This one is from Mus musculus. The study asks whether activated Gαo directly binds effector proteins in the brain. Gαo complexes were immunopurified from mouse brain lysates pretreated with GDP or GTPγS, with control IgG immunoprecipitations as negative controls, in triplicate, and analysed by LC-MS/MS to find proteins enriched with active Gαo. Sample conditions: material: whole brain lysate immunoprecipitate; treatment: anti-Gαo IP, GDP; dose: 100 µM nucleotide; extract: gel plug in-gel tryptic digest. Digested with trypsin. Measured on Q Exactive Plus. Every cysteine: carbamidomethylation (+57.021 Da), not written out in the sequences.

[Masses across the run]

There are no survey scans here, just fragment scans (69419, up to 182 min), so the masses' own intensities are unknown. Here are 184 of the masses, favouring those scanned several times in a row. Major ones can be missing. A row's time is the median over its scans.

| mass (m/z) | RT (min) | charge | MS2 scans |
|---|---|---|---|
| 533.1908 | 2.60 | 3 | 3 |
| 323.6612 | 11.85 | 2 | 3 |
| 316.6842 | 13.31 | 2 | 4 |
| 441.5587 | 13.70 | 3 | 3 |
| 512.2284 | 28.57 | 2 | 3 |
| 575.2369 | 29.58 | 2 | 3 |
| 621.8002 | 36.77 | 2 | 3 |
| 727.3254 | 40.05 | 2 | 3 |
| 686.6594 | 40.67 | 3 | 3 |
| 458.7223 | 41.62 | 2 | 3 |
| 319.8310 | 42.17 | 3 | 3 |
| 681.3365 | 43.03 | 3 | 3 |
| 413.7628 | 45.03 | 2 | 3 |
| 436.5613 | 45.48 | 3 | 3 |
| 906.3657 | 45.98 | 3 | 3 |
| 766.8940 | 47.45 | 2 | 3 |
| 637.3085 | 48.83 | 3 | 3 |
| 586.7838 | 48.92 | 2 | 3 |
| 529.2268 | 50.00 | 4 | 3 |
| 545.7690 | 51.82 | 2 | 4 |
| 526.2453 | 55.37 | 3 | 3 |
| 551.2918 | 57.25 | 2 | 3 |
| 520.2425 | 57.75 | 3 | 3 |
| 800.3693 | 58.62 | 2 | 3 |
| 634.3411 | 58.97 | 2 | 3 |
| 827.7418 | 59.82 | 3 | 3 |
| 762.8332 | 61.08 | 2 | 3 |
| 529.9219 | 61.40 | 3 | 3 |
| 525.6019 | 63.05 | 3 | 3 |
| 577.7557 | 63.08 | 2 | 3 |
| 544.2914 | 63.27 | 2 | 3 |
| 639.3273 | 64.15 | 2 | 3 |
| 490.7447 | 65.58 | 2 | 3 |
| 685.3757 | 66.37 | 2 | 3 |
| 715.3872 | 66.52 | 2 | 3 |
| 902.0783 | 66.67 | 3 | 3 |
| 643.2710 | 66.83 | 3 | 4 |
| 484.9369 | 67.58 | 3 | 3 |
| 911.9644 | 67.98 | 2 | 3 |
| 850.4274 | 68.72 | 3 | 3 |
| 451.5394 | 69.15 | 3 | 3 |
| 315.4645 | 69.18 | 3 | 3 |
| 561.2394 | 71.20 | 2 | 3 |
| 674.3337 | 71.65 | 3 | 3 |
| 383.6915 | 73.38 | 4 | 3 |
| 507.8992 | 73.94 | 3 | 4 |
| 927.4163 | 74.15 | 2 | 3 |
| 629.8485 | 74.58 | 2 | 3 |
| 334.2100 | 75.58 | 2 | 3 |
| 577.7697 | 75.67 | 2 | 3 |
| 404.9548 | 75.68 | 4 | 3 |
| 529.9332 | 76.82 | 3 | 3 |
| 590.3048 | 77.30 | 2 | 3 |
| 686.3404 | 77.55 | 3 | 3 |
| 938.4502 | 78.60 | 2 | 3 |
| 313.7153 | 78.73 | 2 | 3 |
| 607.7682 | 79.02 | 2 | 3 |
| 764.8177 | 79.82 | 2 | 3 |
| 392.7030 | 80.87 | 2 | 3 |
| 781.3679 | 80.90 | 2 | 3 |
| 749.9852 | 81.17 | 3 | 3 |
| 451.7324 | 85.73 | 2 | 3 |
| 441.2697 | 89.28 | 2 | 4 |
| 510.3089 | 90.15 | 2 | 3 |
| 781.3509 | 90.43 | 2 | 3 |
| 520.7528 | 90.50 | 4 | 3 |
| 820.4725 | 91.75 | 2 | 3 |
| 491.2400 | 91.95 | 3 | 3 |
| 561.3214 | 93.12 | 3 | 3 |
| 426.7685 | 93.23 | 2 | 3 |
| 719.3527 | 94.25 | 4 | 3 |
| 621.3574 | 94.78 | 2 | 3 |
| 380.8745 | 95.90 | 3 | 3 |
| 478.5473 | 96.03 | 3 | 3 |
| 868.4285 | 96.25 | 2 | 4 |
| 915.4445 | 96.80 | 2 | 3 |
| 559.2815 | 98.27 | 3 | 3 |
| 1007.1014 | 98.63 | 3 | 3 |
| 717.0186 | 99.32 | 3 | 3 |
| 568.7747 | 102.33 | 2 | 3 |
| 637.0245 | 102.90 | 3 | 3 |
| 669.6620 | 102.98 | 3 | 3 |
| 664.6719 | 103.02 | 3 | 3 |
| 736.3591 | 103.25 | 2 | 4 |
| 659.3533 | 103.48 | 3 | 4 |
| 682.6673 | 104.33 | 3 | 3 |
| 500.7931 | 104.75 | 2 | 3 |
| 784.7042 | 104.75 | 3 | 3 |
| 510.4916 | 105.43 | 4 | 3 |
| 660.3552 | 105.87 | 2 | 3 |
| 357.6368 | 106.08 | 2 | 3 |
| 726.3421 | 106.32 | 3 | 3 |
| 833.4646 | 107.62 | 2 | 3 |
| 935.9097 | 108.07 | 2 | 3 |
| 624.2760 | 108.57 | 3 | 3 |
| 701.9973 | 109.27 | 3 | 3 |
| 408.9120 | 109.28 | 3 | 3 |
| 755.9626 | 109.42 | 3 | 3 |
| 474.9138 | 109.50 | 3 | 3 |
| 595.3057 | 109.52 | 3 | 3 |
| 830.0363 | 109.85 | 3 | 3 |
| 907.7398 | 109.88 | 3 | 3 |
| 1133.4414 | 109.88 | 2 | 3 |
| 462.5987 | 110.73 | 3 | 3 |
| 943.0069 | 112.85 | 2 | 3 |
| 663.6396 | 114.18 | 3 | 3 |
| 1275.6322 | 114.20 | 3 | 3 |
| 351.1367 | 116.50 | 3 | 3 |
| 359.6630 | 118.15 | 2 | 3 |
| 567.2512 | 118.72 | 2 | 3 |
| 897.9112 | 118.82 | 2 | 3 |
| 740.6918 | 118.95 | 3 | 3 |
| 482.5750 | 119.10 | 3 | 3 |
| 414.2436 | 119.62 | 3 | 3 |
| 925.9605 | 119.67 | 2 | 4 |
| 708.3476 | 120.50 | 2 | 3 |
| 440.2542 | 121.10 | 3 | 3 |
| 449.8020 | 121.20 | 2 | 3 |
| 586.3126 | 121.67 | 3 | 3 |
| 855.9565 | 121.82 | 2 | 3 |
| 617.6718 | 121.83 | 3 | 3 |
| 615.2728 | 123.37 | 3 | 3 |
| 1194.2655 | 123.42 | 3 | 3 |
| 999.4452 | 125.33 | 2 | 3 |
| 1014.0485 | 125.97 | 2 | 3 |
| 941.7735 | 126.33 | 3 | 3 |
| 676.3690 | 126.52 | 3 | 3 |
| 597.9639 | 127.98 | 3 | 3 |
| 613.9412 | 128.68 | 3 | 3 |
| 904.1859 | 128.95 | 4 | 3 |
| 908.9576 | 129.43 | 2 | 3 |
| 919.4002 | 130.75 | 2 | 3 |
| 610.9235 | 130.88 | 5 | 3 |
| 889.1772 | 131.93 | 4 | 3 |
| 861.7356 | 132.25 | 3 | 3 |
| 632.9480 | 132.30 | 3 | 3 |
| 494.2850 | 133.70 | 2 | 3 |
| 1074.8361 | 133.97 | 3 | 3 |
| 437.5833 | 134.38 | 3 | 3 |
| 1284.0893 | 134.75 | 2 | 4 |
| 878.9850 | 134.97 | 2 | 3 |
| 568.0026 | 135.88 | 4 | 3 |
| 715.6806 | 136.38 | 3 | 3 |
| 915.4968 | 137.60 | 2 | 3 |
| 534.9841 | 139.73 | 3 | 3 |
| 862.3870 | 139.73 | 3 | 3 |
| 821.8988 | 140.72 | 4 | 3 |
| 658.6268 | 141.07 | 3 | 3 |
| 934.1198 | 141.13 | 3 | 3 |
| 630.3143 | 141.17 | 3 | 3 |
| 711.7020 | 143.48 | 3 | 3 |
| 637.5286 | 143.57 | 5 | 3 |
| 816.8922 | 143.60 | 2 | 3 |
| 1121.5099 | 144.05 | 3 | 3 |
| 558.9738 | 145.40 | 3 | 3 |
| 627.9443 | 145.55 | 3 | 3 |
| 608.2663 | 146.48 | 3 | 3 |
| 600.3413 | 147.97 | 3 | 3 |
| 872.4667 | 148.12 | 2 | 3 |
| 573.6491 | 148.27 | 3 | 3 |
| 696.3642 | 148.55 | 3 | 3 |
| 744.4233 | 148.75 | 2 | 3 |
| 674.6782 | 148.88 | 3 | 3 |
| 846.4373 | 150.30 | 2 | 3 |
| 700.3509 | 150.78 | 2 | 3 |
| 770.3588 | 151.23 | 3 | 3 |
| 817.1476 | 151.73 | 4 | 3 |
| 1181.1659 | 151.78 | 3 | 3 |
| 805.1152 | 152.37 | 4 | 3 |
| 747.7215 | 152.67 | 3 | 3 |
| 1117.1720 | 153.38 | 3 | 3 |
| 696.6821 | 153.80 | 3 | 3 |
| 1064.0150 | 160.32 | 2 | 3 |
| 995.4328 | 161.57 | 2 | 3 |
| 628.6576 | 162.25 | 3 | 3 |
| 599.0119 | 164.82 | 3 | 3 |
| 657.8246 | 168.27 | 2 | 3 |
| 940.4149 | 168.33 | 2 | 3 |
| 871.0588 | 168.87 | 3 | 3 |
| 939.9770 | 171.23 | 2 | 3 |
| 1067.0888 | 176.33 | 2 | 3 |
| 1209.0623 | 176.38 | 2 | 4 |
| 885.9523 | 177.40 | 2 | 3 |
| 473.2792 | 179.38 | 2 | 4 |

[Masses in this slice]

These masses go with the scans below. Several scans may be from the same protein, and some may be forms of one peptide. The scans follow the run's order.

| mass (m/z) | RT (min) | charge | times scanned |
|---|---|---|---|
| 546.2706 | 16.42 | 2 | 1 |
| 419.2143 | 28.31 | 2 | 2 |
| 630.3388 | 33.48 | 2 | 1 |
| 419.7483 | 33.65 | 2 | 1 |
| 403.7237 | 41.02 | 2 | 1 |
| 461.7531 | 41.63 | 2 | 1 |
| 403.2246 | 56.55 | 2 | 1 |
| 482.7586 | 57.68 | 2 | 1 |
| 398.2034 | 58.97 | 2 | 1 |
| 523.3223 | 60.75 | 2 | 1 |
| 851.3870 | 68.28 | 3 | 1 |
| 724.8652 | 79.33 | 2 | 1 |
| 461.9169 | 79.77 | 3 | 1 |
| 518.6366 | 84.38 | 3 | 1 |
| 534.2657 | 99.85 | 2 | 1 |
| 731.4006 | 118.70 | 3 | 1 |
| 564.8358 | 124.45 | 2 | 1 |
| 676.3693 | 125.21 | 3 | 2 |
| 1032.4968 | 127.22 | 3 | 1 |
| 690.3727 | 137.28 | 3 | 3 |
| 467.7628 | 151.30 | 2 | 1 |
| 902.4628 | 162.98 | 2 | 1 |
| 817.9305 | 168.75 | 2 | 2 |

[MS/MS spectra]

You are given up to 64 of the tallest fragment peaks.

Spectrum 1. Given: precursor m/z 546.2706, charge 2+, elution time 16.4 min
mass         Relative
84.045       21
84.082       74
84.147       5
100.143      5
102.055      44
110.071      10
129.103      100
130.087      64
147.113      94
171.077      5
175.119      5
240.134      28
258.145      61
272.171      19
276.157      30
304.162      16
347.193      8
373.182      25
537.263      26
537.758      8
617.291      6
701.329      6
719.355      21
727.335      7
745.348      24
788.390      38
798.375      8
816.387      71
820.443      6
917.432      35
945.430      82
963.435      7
Rank 1: ESRPSSTAEK, 90%
Fragment assignments: 84.045: immonium E-H2O, 84.082: immonium K-NH3, 102.055: a1, 129.103: y1-H2O, 130.087: y1-NH3, 147.113: y1, 258.145: y2-H2O, 276.157: y2, 347.193: y3, 373.182: b3, 537.263: precursor-H2O^2, 537.758: precursor-NH3^2, 719.355: y7, 727.335: b7-H2O, 745.348: b7, 788.390: a8, 798.375: b8-H2O, 816.387: b8, 917.432: a9, 945.430: b9

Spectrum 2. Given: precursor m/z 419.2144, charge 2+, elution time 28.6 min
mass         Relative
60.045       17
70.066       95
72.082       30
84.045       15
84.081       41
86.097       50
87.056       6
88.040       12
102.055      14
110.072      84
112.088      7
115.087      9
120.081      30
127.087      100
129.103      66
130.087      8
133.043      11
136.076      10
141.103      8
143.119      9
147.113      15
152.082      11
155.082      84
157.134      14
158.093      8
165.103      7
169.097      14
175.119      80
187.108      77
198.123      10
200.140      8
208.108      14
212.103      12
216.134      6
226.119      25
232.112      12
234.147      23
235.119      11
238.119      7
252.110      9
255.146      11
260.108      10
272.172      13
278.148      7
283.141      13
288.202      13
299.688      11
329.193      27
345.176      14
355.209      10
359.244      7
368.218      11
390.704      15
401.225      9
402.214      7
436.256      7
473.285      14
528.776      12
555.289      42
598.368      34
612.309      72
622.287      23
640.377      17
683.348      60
Rank 1: GPAGEPGPR, 70%
Fragment assignments: 70.066: immonium P, 84.045: immonium E-H2O, 102.055: immonium E, 112.088: immonium R-NH3, 127.087: a2, 141.103: internal PA-CO, 155.082: b2, 158.093: y1-NH3, 169.097: internal PA, 175.119: y1, 198.123: a3, 208.108: b3-H2O, 226.119: b3, 255.146: y2-NH3, 272.172: y2, 278.148: y5^2, 283.141: b4, 329.193: y3, 390.704: y8^2, 555.289: y5, 612.309: y6, 683.348: y7

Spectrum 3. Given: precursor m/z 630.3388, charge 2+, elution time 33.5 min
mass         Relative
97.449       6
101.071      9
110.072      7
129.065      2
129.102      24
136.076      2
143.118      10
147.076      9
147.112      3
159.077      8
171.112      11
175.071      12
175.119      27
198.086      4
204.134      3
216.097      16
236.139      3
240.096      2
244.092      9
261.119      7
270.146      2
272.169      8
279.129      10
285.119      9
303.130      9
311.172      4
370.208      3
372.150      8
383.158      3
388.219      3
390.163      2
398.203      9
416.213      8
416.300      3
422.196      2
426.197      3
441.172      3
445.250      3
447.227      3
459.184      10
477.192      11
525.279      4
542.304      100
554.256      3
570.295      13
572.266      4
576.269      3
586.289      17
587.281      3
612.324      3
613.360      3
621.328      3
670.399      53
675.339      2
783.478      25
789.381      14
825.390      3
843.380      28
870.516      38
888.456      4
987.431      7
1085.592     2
Rank 1: SSSQSIKPGNVR, 99%
Fragment assignments: 101.071: immonium Q, 147.076: a2, 175.071: b2, 175.119: y1, 198.086: internal SQ-H2O, 216.097: internal SQ, 244.092: b3-H2O, 285.119: internal SSQ-H2O, 303.130: internal SSQ, 372.150: b4-H2O, 390.163: b4, 416.213: internal SQSI, 445.250: y4, 459.184: b5-H2O, 477.192: b5, 525.279: y5-NH3, 542.304: y5, 572.266: b6-H2O, 621.328: precursor-H2O^2, 670.399: y6, 783.478: y7, 870.516: y8, 1085.592: y10
Probable second peptide in the scan: ASSQVNVEGQSR/2 at m/z 631.31, with 159.077: b2, 447.227: y4, 576.269: y5, 587.281: b6, 675.339: y6, 789.381: y7, 888.456: y8

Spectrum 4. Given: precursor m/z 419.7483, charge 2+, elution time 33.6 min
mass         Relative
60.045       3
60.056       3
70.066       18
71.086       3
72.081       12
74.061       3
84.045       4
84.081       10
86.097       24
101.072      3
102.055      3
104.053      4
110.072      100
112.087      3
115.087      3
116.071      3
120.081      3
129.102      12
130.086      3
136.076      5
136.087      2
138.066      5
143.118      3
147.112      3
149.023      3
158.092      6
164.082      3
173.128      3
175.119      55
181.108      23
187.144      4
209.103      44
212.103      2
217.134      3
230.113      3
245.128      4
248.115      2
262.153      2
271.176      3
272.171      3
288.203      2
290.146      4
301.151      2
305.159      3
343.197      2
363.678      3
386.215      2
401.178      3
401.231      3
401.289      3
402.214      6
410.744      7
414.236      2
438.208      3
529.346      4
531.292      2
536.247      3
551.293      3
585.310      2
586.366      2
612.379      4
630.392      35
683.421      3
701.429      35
Rank 1: HATQILR, 99%
Fragment assignments: 74.061: immonium T, 84.045: immonium Q-NH3, 86.097: immonium L/I, 101.072: immonium Q, 110.072: immonium H, 112.087: immonium R-NH3, 158.092: y1-NH3, 175.119: y1, 181.108: a2, 209.103: b2, 212.103: internal TQ-H2O, 230.113: internal TQ, 271.176: y2-NH3, 288.203: y2, 301.151: internal ATQ, 343.197: internal TQI, 401.289: y3, 410.744: precursor-H2O^2, 414.236: internal ATQI, 438.208: b4, 529.346: y4, 551.293: b5, 612.379: y5-H2O, 630.392: y5, 683.421: y6-H2O, 701.429: y6

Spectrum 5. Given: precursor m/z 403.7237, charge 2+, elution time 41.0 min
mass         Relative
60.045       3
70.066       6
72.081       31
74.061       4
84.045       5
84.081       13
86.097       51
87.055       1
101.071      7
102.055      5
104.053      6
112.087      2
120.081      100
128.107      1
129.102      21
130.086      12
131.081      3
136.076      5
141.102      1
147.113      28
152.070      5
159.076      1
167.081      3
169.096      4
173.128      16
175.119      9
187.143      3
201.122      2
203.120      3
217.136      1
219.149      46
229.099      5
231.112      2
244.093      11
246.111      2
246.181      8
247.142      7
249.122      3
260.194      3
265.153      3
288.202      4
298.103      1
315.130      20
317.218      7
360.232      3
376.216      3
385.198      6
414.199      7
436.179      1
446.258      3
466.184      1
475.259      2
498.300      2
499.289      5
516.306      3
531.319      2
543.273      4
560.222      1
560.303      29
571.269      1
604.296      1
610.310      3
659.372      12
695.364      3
Rank 1: FVNEAVK, 99%
Fragment assignments: 72.081: immonium V, 84.045: immonium E-H2O, 84.081: immonium K-NH3, 87.055: immonium N, 102.055: immonium E, 120.081: immonium F, 129.102: y1-H2O, 130.086: y1-NH3, 147.113: y1, 219.149: a2, 244.093: internal NE, 246.181: y2, 247.142: b2, 315.130: internal NEA, 317.218: y3, 414.199: internal VNEA, 446.258: y4, 543.273: y5-NH3, 560.303: y5, 659.372: y6

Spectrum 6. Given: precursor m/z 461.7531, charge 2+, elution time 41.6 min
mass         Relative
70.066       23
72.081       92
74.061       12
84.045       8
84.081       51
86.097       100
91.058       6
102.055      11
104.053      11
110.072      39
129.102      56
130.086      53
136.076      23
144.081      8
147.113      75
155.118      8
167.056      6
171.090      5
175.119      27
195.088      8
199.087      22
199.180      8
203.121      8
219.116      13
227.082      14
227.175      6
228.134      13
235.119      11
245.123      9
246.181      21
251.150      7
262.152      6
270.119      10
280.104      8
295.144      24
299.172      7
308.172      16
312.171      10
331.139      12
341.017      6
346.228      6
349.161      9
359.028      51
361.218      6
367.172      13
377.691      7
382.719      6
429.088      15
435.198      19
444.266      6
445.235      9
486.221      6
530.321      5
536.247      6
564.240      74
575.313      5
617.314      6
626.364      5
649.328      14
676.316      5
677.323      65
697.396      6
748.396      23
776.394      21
Rank 1: RYDEIVK, 95%
Fragment assignments: 72.081: immonium V, 84.045: immonium E-H2O, 84.081: immonium K-NH3, 86.097: immonium L/I, 102.055: immonium E, 129.102: y1-H2O, 130.086: y1-NH3, 136.076: immonium Y, 147.113: y1, 246.181: y2, 435.198: b3, 536.247: a4, 564.240: b4, 649.328: a5, 677.323: b5, 748.396: a6, 776.394: b6

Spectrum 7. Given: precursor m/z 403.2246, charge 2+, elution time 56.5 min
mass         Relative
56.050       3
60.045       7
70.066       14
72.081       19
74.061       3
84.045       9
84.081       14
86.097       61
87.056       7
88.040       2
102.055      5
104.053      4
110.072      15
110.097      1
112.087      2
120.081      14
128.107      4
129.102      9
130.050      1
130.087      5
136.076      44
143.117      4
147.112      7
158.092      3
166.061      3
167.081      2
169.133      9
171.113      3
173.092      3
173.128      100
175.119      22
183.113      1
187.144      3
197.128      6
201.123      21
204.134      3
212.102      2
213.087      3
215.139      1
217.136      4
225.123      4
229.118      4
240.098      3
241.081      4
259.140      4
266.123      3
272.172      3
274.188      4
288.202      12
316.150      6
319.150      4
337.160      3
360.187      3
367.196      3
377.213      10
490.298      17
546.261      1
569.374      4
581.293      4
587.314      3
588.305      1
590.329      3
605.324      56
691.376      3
Rank 1: SLDLTTR, 95%
Fragment assignments: 60.045: a1, 74.061: immonium T, 86.097: immonium L/I, 88.040: immonium D, 112.087: immonium R-NH3, 158.092: y1-NH3, 173.128: a2, 175.119: y1, 183.113: b2-H2O, 187.144: internal LT-CO, 197.128: internal LT-H2O, 201.123: b2, 215.139: internal LT, 229.118: internal LD, 259.140: y2-NH3, 316.150: b3, 360.187: y3-NH3, 377.213: y3, 490.298: y4, 587.314: y5-H2O, 605.324: y5

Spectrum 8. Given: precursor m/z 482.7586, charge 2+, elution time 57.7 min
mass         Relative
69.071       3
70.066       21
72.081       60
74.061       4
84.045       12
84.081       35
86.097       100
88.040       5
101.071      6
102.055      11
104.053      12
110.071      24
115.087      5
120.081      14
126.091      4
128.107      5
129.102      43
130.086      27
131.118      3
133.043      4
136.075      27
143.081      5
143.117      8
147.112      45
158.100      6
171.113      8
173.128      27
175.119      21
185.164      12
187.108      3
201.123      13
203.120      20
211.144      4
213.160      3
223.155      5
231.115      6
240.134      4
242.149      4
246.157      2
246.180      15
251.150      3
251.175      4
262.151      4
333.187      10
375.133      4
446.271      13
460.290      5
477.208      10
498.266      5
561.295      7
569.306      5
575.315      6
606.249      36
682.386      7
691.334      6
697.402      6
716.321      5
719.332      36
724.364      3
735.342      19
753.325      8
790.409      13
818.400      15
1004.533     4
Against scan 6, the neutral mass is about 42.01 Da heavier. The peaks in common include scan 6's y1 and y2. Moved by the same mass: that scan's b3 to 477.208, b4 to 606.249, b5 to 719.332, b6 to 818.400.
Rank 1: [+42.0106]-RYDEIVK, 60%
Fragment assignments: 72.081: immonium V, 84.045: immonium E-H2O, 84.081: immonium K-NH3, 86.097: immonium L/I, 88.040: immonium D, 102.055: immonium E, 129.102: y1-H2O, 130.086: y1-NH3, 136.075: immonium Y, 147.112: y1, 185.164: internal IV-CO, 213.160: internal IV, 246.180: y2, 477.208: b3, 606.249: b4, 691.334: a5, 719.332: b5, 790.409: a6, 818.400: b6

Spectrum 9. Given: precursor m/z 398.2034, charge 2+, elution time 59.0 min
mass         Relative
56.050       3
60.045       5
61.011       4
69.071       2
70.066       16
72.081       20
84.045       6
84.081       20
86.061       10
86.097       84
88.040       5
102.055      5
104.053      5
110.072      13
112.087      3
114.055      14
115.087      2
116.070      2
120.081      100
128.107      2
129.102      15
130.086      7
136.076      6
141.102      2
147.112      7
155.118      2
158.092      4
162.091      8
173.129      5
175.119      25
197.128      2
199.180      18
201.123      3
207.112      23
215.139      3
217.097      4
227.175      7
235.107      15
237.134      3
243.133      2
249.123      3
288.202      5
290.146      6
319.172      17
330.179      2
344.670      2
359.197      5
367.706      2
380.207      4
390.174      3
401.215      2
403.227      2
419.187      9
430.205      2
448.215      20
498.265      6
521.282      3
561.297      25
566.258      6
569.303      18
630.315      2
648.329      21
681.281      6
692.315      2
Rank 1: FSLEGSR, 99%
Fragment assignments: 60.045: immonium S, 84.045: immonium E-H2O, 86.097: immonium L/I, 102.055: immonium E, 112.087: immonium R-NH3, 120.081: immonium F, 158.092: y1-NH3, 173.129: internal SL-CO, 175.119: y1, 201.123: internal SL, 207.112: a2, 215.139: internal LE-CO, 217.097: b2-H2O, 235.107: b2, 243.133: internal LE, 319.172: y3, 330.179: b3-H2O, 430.205: y4-H2O, 448.215: y4, 561.297: y5, 630.315: y6-H2O, 648.329: y6

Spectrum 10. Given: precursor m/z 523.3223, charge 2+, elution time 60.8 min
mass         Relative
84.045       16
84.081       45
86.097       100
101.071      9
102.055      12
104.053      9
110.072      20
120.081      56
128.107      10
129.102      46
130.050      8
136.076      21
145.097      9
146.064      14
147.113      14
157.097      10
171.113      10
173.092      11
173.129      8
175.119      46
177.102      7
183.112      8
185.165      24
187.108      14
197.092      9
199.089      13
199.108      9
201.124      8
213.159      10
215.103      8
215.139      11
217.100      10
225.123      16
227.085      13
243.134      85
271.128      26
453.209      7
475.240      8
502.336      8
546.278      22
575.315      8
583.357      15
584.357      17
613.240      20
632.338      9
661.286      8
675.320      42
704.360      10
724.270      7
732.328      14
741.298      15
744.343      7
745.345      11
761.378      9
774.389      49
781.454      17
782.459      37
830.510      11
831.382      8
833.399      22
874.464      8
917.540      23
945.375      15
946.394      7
Rank 1: KSTNLLLTR, 99%
Fragment assignments: 84.081: immonium K-NH3, 86.097: immonium L/I, 175.119: y1, 199.108: b2-NH3, 502.336: y4, 830.510: y7, 917.540: y8

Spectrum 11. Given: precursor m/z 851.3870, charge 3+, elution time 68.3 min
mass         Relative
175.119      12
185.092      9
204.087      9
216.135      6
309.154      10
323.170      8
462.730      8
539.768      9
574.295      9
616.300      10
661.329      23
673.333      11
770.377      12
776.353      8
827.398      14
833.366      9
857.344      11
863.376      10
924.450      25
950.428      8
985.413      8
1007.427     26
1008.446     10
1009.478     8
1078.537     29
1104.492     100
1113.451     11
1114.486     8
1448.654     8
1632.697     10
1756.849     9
Rank 1: SKEPSSPGTDDVFTPGSSDSPSSQR, 90%
Fragment assignments: 175.119: y1, 185.092: internal PS, 216.135: b2, 574.295: y5, 616.300: b6, 661.329: y6, 770.377: b8, 776.353: y7, 863.376: y8, 950.428: y9, 1007.427: y10, 1104.492: y11, 1448.654: b14

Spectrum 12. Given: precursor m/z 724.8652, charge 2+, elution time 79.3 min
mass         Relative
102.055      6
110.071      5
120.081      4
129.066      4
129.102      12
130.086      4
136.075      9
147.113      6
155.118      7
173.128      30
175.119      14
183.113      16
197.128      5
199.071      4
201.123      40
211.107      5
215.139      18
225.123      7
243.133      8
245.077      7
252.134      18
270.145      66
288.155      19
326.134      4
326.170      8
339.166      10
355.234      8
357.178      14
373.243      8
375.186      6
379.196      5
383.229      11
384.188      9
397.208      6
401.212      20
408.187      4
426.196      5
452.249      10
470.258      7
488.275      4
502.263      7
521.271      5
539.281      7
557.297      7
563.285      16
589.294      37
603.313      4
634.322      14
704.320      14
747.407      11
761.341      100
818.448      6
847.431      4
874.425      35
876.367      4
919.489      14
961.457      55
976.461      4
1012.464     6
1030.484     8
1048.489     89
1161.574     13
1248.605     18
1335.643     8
Rank 1: LSSLSSLGDSTPER, 99%
Fragment assignments: 102.055: immonium E, 173.128: a2, 175.119: y1, 183.113: b2-H2O, 201.123: b2, 270.145: b3-H2O, 288.155: b3, 375.186: internal SSLS, 383.229: b4-H2O, 384.188: y3-NH3, 401.212: y3, 470.258: b5-H2O, 488.275: b5, 502.263: y4, 557.297: b6-H2O, 589.294: y5, 704.320: y6, 761.341: y7, 874.425: y8, 961.457: y9, 1030.484: y10-H2O, 1048.489: y10, 1161.574: y11, 1248.605: y12, 1335.643: y13

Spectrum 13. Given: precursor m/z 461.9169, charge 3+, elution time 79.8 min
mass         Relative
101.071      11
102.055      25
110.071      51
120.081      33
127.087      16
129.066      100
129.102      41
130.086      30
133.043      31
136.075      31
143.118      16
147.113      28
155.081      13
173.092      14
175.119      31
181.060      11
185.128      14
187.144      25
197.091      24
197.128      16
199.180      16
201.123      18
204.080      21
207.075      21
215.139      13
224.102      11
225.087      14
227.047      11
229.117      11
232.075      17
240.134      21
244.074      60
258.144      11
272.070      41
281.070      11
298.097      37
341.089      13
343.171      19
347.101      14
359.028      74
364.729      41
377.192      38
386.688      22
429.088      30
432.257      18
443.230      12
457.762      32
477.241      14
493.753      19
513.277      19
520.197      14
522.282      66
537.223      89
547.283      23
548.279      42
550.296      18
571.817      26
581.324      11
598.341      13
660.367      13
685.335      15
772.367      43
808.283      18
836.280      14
Rank 1: NGILTISHATSNR, 99%
Fragment assignments: 110.071: immonium H, 175.119: y1, 343.171: y6^2, 386.688: y7^2, 443.230: y8^2, 477.241: y4, 493.753: y9^2, 548.279: y5, 550.296: y10^2, 685.335: y6, 772.367: y7

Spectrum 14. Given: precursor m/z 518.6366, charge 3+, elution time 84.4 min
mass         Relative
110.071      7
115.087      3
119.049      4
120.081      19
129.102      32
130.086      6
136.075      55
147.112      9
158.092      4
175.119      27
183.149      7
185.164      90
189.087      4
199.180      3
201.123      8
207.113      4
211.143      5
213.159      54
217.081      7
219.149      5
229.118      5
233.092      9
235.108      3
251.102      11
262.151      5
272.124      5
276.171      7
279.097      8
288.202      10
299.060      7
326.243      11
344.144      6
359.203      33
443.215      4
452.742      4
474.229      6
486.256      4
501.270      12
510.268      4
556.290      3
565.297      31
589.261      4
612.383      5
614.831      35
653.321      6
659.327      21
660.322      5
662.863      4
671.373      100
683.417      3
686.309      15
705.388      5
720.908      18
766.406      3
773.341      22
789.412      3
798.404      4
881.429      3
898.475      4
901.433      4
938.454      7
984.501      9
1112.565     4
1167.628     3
Rank 1: IVLVQSVRPGGAAMR, 99%
Fragment assignments: 158.092: y1-NH3, 175.119: y1, 185.164: a2, 213.159: b2, 326.243: b3, 501.270: y10^2, 556.290: y11-H2O^2, 565.297: y11^2, 614.831: y12^2, 659.327: y7, 662.863: y13-NH3^2, 671.373: y13^2, 720.908: y14^2, 798.404: y8-NH3, 984.501: y10-NH3, 1112.565: y11-NH3

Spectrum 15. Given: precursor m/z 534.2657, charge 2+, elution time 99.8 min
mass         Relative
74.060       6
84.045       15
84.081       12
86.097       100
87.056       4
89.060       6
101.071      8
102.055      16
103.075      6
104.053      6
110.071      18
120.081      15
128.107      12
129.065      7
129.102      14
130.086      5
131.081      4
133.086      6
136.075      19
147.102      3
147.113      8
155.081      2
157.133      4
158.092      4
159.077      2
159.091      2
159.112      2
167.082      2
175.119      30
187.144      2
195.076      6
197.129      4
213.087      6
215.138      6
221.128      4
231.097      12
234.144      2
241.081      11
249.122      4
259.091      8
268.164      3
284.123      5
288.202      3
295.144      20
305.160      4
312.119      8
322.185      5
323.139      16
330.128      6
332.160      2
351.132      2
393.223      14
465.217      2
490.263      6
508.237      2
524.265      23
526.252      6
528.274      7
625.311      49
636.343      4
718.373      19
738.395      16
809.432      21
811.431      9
Rank 1: EEALTMAFR, 99%
Fragment assignments: 74.060: immonium T, 84.045: immonium E-H2O, 86.097: immonium L/I, 102.055: a1, 104.053: immonium M, 120.081: immonium F, 158.092: y1-NH3, 175.119: y1, 187.144: internal LT-CO, 197.129: internal LT-H2O, 215.138: internal LT, 231.097: a2, 241.081: b2-H2O, 259.091: b2, 305.160: y2-NH3, 312.119: b3-H2O, 322.185: y2, 330.128: b3, 393.223: y3, 524.265: y4, 526.252: b5-H2O, 625.311: y5, 738.395: y6, 809.432: y7

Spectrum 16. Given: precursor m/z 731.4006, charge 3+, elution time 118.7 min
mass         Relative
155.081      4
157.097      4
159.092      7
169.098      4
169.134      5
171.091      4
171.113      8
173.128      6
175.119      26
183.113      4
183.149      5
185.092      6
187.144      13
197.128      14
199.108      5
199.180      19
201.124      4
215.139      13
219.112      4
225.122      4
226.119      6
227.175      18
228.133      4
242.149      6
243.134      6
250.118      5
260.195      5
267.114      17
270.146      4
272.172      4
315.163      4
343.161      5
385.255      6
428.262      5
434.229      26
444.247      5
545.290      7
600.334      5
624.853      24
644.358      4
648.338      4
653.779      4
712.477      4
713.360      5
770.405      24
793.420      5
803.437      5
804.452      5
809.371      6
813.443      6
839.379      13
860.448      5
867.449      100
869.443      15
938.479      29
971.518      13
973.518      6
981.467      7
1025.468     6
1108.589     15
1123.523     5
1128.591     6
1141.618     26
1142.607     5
Rank 1: KLDGSVVASNLGIAPPQCIPR, 99%
Fragment assignments: 169.098: internal AP, 171.113: internal VA, 175.119: y1, 199.108: b4-NH3^2, 226.119: internal PQ, 228.133: internal NL, 242.149: internal GIA, 272.172: y2, 385.255: y3, 434.229: y7^2, 545.290: y4, 600.334: b6, 770.405: y6, 867.449: y7, 938.479: y8, 971.518: b10, 1108.589: y10, 1141.618: b12

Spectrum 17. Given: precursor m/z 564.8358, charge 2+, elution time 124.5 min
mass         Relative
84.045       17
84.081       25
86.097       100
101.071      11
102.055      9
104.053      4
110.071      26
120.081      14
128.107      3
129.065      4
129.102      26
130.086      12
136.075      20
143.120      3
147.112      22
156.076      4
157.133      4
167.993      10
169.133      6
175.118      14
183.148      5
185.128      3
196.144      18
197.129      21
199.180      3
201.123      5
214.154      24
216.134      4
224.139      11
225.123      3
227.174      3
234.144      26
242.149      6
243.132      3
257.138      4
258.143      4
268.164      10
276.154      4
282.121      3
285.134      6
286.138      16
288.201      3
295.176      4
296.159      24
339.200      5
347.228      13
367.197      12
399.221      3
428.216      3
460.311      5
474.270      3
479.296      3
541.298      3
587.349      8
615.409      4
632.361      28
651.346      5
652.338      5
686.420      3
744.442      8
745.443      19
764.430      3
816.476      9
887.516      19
Rank 1: QLAALGDILSK, 99%
Fragment assignments: 84.045: immonium Q-NH3, 84.081: immonium K-NH3, 86.097: immonium L/I, 101.071: a1, 129.102: y1-H2O, 130.086: y1-NH3, 147.112: y1, 157.133: internal LA-CO, 185.128: internal LA, 199.180: internal IL-CO, 201.123: internal LS, 214.154: a2, 216.134: y2-H2O, 224.139: b2-H2O, 225.123: b2-NH3, 227.174: internal IL, 234.144: y2, 242.149: b2, 286.138: internal LGD, 295.176: b3-H2O, 296.159: b3-NH3, 347.228: y3, 367.197: b4-NH3, 399.221: internal LGDI, 460.311: y4, 479.296: b5-H2O, 632.361: y6, 651.346: b7-H2O, 745.443: y7, 764.430: b8-H2O, 816.476: y8, 887.516: y9

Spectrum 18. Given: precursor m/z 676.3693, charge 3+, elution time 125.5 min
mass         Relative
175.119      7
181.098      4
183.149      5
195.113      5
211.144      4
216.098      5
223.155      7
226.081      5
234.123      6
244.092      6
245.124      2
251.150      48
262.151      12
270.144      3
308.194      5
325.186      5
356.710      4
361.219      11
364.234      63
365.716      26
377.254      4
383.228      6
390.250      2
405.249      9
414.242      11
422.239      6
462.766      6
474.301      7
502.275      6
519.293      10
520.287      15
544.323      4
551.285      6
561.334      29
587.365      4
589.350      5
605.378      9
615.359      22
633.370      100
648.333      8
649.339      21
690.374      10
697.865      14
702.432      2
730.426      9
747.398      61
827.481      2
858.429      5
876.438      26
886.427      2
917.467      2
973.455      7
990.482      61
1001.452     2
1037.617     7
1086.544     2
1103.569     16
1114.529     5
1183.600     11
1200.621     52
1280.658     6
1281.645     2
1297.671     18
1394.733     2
Rank 1: LHLPTAPPPLNEGESLVSR, 99%
Fragment assignments: 175.119: y1, 183.149: internal LP-CO, 195.113: internal PP, 211.144: internal LP, 216.098: internal NE-CO, 223.155: a2, 226.081: internal NE-H2O, 244.092: internal NE, 245.124: y2-NH3, 251.150: b2, 262.151: y2, 270.144: internal PTA, 308.194: internal PPL, 325.186: internal PLN, 356.710: b7-H2O^2, 361.219: y3, 364.234: b3, 365.716: b7^2, 383.228: internal LPTA, 405.249: internal PPPL, 414.242: b8^2, 422.239: internal PPLN, 462.766: b9^2, 474.301: y4, 519.293: internal PPPLN, 544.323: b5-H2O, 551.285: internal PPLNE, 561.334: y5, 605.378: a6, 615.359: b6-H2O, 633.370: b6, 648.333: internal PPPLNE, 649.339: y12^2, 690.374: y6, 697.865: y13^2, 702.432: a7, 730.426: b7, 747.398: y7, 827.481: b8, 858.429: y8-H2O, 876.438: y8, 973.455: y9-NH3, 990.482: y9, 1037.617: b10, 1086.544: y10-NH3, 1103.569: y10, 1183.600: y11-NH3, 1200.621: y11, 1297.671: y12, 1394.733: y13

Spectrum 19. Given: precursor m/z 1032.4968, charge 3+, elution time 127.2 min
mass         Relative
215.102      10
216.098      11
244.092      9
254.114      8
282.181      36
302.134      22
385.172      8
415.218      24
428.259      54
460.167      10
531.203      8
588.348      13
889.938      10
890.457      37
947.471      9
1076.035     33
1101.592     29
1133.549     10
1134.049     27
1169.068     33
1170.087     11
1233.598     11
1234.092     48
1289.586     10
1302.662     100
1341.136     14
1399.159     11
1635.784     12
Rank 1: LSVDSQEADSGLDSGTERFPSISESLVNR, 90%
Fragment assignments: 282.181: b3-H2O, 302.134: internal SVD, 415.218: b4, 460.167: internal DSQE, 588.348: y5, 947.471: y17^2, 1076.035: y20^2, 1101.592: y10, 1133.549: y21^2, 1169.068: y22^2, 1233.598: y23^2, 1289.586: b25-NH3^2, 1341.136: y25^2

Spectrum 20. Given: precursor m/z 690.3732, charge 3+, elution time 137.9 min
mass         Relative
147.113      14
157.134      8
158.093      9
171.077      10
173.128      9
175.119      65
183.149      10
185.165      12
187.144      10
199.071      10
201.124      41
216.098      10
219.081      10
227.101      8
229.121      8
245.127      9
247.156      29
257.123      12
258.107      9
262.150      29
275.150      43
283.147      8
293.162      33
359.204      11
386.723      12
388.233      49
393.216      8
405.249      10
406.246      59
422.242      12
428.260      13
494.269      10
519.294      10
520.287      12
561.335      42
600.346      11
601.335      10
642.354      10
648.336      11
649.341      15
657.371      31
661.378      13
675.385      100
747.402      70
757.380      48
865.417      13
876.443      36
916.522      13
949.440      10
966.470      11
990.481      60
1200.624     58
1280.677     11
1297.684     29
Compared with scan 18, the neutral mass is about 42.01 Da heavier. Shared peaks include that scan's y2, y5, y7, y8, y9, y11, y12 and y12^2. Shifted by that mass, divided by the ion's charge: that scan's b2 to 293.162, b3 to 406.246, b6 to 675.385, b7^2 to 386.723.
Rank 1: [+42.0106]-LHLPTAPPPLNEGESLVSR, 90%
Fragment assignments: 158.093: y1-NH3, 173.128: internal SL-CO, 175.119: y1, 201.124: internal SL, 245.127: y2-NH3, 262.150: y2, 275.150: b2-H2O, 293.162: b2, 386.723: b7^2, 388.233: b3-H2O, 405.249: internal PPPL, 406.246: b3, 422.242: internal PPLN, 519.294: internal PPPLN, 561.335: y5, 648.336: internal PPPLNE, 649.341: y12^2, 657.371: b6-H2O, 675.385: b6, 747.402: y7, 876.443: y8, 990.481: y9, 1200.624: y11, 1297.684: y12

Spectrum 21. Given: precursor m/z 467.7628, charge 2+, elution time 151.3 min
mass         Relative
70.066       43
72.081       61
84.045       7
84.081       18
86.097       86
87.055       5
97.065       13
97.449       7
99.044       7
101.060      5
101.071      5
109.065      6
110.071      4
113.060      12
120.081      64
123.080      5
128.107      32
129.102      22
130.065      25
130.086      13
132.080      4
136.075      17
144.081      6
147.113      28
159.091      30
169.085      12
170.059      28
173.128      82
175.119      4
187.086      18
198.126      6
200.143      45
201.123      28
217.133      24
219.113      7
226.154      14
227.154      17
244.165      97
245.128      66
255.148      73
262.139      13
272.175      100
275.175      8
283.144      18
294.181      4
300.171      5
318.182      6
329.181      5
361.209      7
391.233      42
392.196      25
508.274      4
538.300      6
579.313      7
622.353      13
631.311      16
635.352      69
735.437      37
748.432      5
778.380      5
Rank 1: WLPFFPK, 99%
Fragment assignments: 70.066: immonium P, 84.081: immonium K-NH3, 86.097: immonium L/I, 120.081: immonium F, 129.102: y1-H2O, 130.086: y1-NH3, 147.113: y1, 159.091: immonium W, 217.133: internal PF-CO, 226.154: y2-H2O, 244.165: y2, 245.128: internal PF, 272.175: a2, 300.171: b2, 318.182: y5^2, 391.233: y3, 392.196: internal PFF, 538.300: y4, 635.352: y5, 748.432: y6

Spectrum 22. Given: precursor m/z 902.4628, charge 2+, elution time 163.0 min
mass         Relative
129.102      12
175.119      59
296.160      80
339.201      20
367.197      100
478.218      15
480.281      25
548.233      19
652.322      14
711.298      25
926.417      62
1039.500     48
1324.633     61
Rank 1: [-17.0265]-QLAALGDILSKYEEDR, 99%
Fragment assignments: 175.119: y1, 296.160: b3, 339.201: a4, 367.197: b4, 480.281: b5, 548.233: y4, 652.322: b7, 711.298: y5, 926.417: y7, 1039.500: y8, 1324.633: y11

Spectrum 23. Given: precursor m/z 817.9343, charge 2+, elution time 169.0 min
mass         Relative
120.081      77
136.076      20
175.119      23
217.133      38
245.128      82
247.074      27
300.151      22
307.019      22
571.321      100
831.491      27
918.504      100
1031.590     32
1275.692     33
Rank 1: MDIPFLSFLPAEVR, 90%
Fragment assignments: 120.081: immonium F, 175.119: y1, 217.133: internal PF-CO, 245.128: internal PF, 247.074: b2, 571.321: y5, 918.504: y8, 1031.590: y9, 1275.692: y11

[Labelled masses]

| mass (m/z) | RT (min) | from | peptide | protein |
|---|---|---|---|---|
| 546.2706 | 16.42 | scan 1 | ESRPSSTAEK | Arhgef11 |
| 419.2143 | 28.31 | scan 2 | GPAGEPGPR (uncertain) | - |
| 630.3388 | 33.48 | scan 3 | SSSQSIKPGNVR | Arhgef11 |
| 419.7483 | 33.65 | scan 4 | HATQILR | Arhgef11 |
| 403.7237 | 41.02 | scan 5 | FVNEAVK | Arhgef11 |
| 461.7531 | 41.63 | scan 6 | RYDEIVK | Eef1a2 |
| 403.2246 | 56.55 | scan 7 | SLDLTTR | Arhgef11 |
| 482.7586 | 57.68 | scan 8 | [+42.0106]-RYDEIVK (uncertain) | Eef1a2, if the peptide is right |
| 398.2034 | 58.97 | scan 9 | FSLEGSR | Scn2a |
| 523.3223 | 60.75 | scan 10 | KSTNLLLTR | Exoc6 (or a close relative) |
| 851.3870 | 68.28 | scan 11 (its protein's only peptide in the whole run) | SKEPSSPGTDDVFTPGSSDSPSSQR | Slc9a1 (rests on one peptide) |
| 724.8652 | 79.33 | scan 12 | LSSLSSLGDSTPER | Arhgef11 |
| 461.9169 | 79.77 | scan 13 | NGILTISHATSNR | Asap1 |
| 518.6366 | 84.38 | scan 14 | IVLVQSVRPGGAAMR | Arhgef11 |
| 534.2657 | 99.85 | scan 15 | EEALTMAFR | Asap1 |
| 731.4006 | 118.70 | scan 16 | KLDGSVVASNLGIAPPQCIPR | Sash1 |
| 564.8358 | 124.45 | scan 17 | QLAALGDILSK | Arhgef11 |
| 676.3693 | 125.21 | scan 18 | LHLPTAPPPLNEGESLVSR | Ank2 |
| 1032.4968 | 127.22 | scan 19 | LSVDSQEADSGLDSGTERFPSISESLVNR | Arhgef11 |
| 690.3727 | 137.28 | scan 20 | [+42.0106]-LHLPTAPPPLNEGESLVSR | Ank2 |
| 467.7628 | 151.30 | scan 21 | WLPFFPK | Arhgef11 |
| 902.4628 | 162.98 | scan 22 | [-17.0265]-QLAALGDILSKYEEDR | Arhgef11 |
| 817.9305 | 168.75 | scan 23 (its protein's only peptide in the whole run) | MDIPFLSFLPAEVR | Yjefn3 (rests on one peptide) |

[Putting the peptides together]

- Scans 1, 3, 4, 5, 7, 12, 14, 17, 19, 21 and 22: 11 peptides of Rho guanine nucleotide exchange factor 11 (Arhgef11, Q68FM7). These scans cover residues 12-25, 66-80, 177-183, 252-280, 493-508, 529-538, 548-554, 585-596, 949-955 and 988-994 of its 1552 residues.
- Scans 13 and 15: 2 peptides of Arf-GAP with SH3 domain, ANK repeat and PH domain-containing protein 1 (Asap1, Q9QWY8). These scans cover residues 366-378 and 431-439 of its 1147 residues.